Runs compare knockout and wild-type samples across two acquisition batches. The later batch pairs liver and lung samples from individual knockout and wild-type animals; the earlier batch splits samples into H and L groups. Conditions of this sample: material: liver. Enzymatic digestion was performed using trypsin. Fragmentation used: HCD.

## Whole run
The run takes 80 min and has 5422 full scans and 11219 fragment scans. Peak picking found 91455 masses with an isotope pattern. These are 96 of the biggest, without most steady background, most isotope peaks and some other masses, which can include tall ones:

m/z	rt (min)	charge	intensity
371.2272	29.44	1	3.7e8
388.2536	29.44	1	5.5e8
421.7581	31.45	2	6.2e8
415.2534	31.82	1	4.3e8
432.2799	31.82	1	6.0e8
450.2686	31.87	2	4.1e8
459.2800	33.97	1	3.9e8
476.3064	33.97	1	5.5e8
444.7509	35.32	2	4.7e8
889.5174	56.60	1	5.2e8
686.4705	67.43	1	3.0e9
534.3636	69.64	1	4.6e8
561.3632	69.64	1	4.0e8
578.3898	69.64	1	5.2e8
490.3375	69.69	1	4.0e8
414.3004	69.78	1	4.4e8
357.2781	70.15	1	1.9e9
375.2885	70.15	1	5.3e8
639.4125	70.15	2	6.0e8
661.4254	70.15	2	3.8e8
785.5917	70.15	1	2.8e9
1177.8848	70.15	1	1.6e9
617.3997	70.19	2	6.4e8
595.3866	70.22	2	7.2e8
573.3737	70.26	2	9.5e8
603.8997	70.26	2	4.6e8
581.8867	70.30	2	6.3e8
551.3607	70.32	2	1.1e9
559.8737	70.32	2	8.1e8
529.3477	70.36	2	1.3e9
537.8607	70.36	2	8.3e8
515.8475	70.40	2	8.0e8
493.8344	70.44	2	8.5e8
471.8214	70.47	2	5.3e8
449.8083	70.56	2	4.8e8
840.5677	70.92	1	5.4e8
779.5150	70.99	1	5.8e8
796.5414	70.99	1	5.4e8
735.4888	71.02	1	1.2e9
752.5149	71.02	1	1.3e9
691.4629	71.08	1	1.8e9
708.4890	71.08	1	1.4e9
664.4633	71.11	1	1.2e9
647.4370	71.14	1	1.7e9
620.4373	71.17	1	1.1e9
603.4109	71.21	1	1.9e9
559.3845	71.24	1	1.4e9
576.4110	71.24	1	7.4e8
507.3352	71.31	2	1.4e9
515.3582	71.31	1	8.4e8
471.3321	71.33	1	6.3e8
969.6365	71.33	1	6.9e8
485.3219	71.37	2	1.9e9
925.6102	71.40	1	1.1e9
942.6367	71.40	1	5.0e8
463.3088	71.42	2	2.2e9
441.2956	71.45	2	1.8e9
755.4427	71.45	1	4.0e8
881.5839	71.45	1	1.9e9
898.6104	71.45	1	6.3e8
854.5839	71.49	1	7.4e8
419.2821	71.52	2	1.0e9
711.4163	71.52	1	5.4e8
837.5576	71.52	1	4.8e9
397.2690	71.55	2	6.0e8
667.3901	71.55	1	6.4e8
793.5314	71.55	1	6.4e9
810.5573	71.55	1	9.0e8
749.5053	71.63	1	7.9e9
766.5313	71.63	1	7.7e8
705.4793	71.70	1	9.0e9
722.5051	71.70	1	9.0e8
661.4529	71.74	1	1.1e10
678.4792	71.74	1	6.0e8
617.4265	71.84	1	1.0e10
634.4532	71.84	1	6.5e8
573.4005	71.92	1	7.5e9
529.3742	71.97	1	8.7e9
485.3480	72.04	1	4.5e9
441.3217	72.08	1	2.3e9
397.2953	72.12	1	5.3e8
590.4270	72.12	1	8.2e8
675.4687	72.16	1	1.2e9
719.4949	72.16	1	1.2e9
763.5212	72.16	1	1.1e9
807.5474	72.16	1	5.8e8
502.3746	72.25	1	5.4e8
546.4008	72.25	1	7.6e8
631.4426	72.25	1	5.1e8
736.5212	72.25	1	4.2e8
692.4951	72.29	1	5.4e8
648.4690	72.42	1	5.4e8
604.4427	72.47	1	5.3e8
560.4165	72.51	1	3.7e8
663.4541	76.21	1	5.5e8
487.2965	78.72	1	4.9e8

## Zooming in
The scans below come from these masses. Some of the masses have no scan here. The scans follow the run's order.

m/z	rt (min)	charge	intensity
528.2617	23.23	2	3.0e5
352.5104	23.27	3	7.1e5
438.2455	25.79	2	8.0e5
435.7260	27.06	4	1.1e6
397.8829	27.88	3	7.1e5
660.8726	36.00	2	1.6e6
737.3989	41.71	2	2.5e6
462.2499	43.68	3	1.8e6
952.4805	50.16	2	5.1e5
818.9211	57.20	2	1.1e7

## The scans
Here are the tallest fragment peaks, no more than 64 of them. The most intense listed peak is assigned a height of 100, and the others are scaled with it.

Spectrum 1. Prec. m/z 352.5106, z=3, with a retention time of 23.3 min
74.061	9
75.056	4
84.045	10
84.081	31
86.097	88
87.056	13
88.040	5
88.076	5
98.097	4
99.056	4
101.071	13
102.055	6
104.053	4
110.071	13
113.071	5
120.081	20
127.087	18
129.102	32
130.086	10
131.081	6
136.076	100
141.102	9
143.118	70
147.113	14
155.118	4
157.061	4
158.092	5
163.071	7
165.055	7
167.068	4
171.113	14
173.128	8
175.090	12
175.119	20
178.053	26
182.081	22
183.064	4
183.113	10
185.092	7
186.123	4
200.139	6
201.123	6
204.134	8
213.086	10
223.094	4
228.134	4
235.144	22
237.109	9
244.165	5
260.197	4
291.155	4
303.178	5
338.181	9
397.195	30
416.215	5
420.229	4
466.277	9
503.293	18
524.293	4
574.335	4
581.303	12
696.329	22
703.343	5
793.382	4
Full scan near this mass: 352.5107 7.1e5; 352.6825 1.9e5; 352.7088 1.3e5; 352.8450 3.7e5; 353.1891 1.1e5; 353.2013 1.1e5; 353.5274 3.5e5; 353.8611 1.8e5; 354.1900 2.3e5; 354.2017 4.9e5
Sequence: VYPDDKYR
Estimated confidence: confident, 99%
Marked peaks:
immonium K-NH3 84.08
immonium D 88.04
immonium Y 136.08
y1-NH3 158.09
y1 175.12
a2 235.14
y4²⁺ 291.16
y2 338.18
y6²⁺ 397.20
y3 466.28
y4 581.30
y5 696.33
y6 793.38

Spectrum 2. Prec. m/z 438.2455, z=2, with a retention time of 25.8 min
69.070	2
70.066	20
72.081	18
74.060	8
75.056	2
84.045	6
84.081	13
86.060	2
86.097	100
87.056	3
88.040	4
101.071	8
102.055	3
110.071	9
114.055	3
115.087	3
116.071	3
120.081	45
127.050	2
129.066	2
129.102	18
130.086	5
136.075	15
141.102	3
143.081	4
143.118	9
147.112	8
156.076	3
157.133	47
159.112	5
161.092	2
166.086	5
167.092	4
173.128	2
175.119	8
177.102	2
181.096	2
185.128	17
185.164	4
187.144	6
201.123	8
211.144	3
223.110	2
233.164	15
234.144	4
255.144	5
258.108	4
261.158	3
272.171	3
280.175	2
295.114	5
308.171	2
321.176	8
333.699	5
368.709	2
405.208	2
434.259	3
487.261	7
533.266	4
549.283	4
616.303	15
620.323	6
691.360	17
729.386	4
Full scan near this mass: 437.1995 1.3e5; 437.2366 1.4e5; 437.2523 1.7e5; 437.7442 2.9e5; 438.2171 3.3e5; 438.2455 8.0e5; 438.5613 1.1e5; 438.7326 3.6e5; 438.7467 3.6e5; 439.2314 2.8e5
Sequence: ALAADISSK
Estimated confidence: confident, 99%
Marked peaks:
immonium K-NH3 84.08
immonium L/I 86.10
immonium D 88.04
y1-H2O 129.10
y1-NH3 130.09
y1 147.11
a2 157.13
b2 185.13
y2 234.14
int(AAD) 258.11
y3 321.18
y4 434.26
y5 549.28
y6 620.32
y7 691.36

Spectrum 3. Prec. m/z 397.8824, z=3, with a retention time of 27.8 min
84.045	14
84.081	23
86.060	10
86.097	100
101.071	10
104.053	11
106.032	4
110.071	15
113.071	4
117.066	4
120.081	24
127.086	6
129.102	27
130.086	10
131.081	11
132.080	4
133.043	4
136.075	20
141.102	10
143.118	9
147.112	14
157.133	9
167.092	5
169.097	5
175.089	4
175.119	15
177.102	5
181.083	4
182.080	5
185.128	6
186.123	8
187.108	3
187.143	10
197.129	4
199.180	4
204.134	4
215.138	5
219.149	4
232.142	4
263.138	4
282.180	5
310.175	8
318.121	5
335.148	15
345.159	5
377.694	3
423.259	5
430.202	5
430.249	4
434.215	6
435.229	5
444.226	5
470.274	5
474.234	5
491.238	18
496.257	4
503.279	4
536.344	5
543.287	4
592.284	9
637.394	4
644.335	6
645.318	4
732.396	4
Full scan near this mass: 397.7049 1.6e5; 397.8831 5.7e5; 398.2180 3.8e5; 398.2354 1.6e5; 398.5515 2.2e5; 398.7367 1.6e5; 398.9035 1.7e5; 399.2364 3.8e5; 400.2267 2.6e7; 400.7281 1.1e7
Sequence: (+57.02)-IKMVATGVC(+57.02)R
Estimated confidence: leaning, 70%
Marked peaks:
immonium K-NH3 84.08
immonium L/I 86.10
immonium M 104.05
immonium C(cam) 133.04
b2-H2O²⁺ 141.10
a1 143.12
y1 175.12
b2-NH3 282.18
y2-NH3 318.12
y2 335.15
b3 430.25
y3 434.22
y4 491.24
y5 592.28
y6-H2O 645.32

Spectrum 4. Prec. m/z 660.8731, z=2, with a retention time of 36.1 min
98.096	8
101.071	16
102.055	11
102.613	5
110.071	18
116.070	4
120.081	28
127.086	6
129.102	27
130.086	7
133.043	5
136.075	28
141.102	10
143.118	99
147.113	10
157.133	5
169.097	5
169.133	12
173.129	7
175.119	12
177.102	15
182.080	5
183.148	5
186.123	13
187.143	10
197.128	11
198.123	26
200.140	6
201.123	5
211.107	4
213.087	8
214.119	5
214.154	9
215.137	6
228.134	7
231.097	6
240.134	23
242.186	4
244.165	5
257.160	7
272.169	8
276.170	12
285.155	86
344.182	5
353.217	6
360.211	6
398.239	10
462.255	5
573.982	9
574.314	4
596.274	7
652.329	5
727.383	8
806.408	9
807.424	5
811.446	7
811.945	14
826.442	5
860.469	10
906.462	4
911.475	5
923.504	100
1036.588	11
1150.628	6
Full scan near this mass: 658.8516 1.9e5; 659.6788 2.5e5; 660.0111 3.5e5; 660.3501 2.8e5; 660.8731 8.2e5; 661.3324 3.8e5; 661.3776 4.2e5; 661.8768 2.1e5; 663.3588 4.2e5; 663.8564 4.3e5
Sequence: (+57.02)-LNIPVNQVNPR
Estimated confidence: fairly confident, 85%
Marked peaks:
immonium Q 101.07
a1 143.12
int(PV-CO) 169.13
y1 175.12
int(VN-CO) 186.12
int(PV) 197.13
int(NI-CO) 200.14
int(VN) 214.12
int(NI) 228.13
a2 257.16
y2 272.17
b2 285.16
b3 398.24
y8²⁺ 462.26
y6 727.38
y8 923.50
y9 1036.59
y10 1150.63

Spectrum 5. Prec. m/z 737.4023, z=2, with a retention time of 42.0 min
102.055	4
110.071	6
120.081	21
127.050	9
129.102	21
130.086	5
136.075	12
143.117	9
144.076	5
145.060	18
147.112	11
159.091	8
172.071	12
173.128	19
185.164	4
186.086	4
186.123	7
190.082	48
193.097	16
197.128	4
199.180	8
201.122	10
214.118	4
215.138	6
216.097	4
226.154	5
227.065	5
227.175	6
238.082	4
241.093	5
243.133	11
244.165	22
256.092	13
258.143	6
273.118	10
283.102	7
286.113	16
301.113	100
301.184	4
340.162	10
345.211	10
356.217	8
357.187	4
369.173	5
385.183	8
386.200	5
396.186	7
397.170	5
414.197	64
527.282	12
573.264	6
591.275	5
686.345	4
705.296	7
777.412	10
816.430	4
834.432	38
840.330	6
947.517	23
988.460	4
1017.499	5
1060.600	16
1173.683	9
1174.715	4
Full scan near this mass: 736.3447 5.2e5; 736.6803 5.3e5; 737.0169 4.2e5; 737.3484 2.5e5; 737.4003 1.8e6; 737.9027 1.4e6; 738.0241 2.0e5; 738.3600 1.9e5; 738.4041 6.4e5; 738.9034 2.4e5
Sequence: (+57.02)-DQLLLGPTYATPK
Estimated confidence: tentative, 60%
Competing matches: D(+57.02)QLLLGPTYATPK, doubtful, 5%
Marked peaks under the best match:
y1-H2O 129.10
y1-NH3 130.09
immonium Y 136.08
a1 145.06
y1 147.11
int(LL-CO) 199.18
y2-H2O 226.15
int(LL) 227.18
y2 244.17
a2 273.12
b2-H2O 283.10
b2 301.11
y3 345.21
a3 386.20
b3-H2O 396.19
b3-NH3 397.17
b3 414.20
b4 527.28
y7 777.41
y8-H2O 816.43
y8 834.43
y9 947.52
y10 1060.60
y11 1173.68

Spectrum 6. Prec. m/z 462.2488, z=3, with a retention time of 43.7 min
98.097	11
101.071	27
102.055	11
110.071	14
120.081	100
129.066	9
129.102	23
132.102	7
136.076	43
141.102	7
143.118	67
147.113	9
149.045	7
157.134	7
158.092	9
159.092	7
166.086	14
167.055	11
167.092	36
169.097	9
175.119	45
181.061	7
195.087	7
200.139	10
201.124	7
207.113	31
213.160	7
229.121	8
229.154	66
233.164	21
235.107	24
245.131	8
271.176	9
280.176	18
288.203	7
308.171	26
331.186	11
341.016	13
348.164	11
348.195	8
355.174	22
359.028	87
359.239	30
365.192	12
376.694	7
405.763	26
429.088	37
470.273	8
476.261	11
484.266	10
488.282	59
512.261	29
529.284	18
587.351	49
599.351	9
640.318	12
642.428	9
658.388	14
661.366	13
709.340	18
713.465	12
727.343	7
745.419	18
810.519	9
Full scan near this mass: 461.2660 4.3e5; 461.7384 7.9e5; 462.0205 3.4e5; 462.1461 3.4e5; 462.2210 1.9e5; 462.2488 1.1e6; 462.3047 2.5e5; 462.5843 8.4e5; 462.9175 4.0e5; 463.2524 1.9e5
Sequence: (+57.02)-HLGFQSAVEALR
Estimated confidence: tentative, 55%
Competing matches: H(+57.02)LGFQSAVEALR, doubtful, 35%
Marked peaks under the best match:
immonium Q 101.07
immonium E 102.06
immonium H 110.07
immonium F 120.08
y1-NH3 158.09
a1 167.09
y1 175.12
b1 195.09
y2-NH3 271.18
a2 280.18
y2 288.20
b2 308.17
b6-H2O²⁺ 355.17
y3 359.24
b3 365.19
y4-H2O 470.27
a4 484.27
y4 488.28
b4 512.26
y5 587.35
b5 640.32
y6 658.39
b6-H2O 709.34
y7 745.42

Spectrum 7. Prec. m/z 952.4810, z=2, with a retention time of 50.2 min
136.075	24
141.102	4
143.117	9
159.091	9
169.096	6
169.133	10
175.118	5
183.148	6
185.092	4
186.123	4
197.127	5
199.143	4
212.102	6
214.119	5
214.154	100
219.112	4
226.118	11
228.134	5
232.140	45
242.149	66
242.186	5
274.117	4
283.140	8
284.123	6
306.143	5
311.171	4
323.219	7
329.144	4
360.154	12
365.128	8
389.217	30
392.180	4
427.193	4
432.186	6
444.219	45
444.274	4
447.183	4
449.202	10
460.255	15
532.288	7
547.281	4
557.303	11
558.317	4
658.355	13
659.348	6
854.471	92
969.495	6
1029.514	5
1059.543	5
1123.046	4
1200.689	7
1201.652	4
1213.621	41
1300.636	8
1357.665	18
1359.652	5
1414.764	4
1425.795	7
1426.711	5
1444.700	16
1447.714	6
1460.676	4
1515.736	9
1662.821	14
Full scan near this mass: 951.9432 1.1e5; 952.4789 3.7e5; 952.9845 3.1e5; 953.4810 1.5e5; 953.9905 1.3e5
Sequence: (+57.02)-AIFASGSPFDPVTLPDGR
Estimated confidence: leaning, 70%
Marked peaks:
int(PV-CO) 169.13
y1 175.12
int(SP) 185.09
int(PV) 197.13
a2 214.15
int(FA) 219.11
y2 232.14
b2 242.15
int(FAS) 306.14
int(SGSP) 329.14
int(PFD) 360.15
b3 389.22
y4-NH3 427.19
y4 444.22
int(SPFD) 447.18
b4 460.26
b5 547.28
y5 557.30
y6 658.36
y8 854.47
y9 969.50
y11 1213.62
y12 1300.64
y13 1357.67
y14 1444.70
y15 1515.74
y16 1662.82

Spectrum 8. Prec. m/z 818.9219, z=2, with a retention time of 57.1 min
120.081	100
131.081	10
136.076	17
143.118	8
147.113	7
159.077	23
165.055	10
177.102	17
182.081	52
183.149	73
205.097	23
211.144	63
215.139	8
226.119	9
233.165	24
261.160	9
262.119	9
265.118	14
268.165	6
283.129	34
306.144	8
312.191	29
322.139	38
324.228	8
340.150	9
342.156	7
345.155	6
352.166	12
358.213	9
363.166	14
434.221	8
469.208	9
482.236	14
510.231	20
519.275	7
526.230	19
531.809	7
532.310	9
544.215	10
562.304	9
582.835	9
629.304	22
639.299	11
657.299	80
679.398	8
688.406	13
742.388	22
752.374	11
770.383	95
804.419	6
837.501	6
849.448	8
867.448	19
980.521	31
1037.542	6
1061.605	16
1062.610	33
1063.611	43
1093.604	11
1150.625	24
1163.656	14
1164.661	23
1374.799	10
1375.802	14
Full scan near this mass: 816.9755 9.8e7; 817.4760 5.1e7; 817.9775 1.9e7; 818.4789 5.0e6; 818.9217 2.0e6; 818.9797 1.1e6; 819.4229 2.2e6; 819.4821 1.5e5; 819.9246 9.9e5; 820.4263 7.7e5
Sequence: LSDGHFIPILGFGTY
Estimated confidence: confident, 99%
Marked peaks:
immonium F 120.08
int(GT-CO) 131.08
immonium Y 136.08
int(GT) 159.08
int(GF-CO) 177.10
y1 182.08
int(IP-CO) 183.15
int(GF) 205.10
int(IP) 211.14
int(FI-CO) 233.17
int(FI) 261.16
int(GFG) 262.12
y2-H2O 265.12
y2 283.13
int(FGT) 306.14
y3-H2O 322.14
int(IPI) 324.23
y3 340.15
int(GHF) 342.16
int(FIP) 358.21
int(GFGT) 363.17
b8²⁺ 434.22
y4-H2O 469.21
a5 482.24
b5 510.23
y5-H2O 526.23
a6 629.30
b6 657.30
a7 742.39
b7-H2O 752.37
b7 770.38
y8-H2O 849.45
b9 980.52
b10 1093.60
b11 1150.63

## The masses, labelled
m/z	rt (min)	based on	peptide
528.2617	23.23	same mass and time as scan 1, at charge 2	VYPDDKYR
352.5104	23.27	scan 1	VYPDDKYR
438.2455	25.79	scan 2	ALAADISSK
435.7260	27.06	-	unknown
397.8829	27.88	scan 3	(+57.02)-IKMVATGVC(+57.02)R (uncertain)
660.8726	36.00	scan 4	(+57.02)-LNIPVNQVNPR
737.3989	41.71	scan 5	(+57.02)-DQLLLGPTYATPK (uncertain)
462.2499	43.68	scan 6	(+57.02)-HLGFQSAVEALR (site uncertain)
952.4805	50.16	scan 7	(+57.02)-AIFASGSPFDPVTLPDGR (uncertain)
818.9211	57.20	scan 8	LSDGHFIPILGFGTY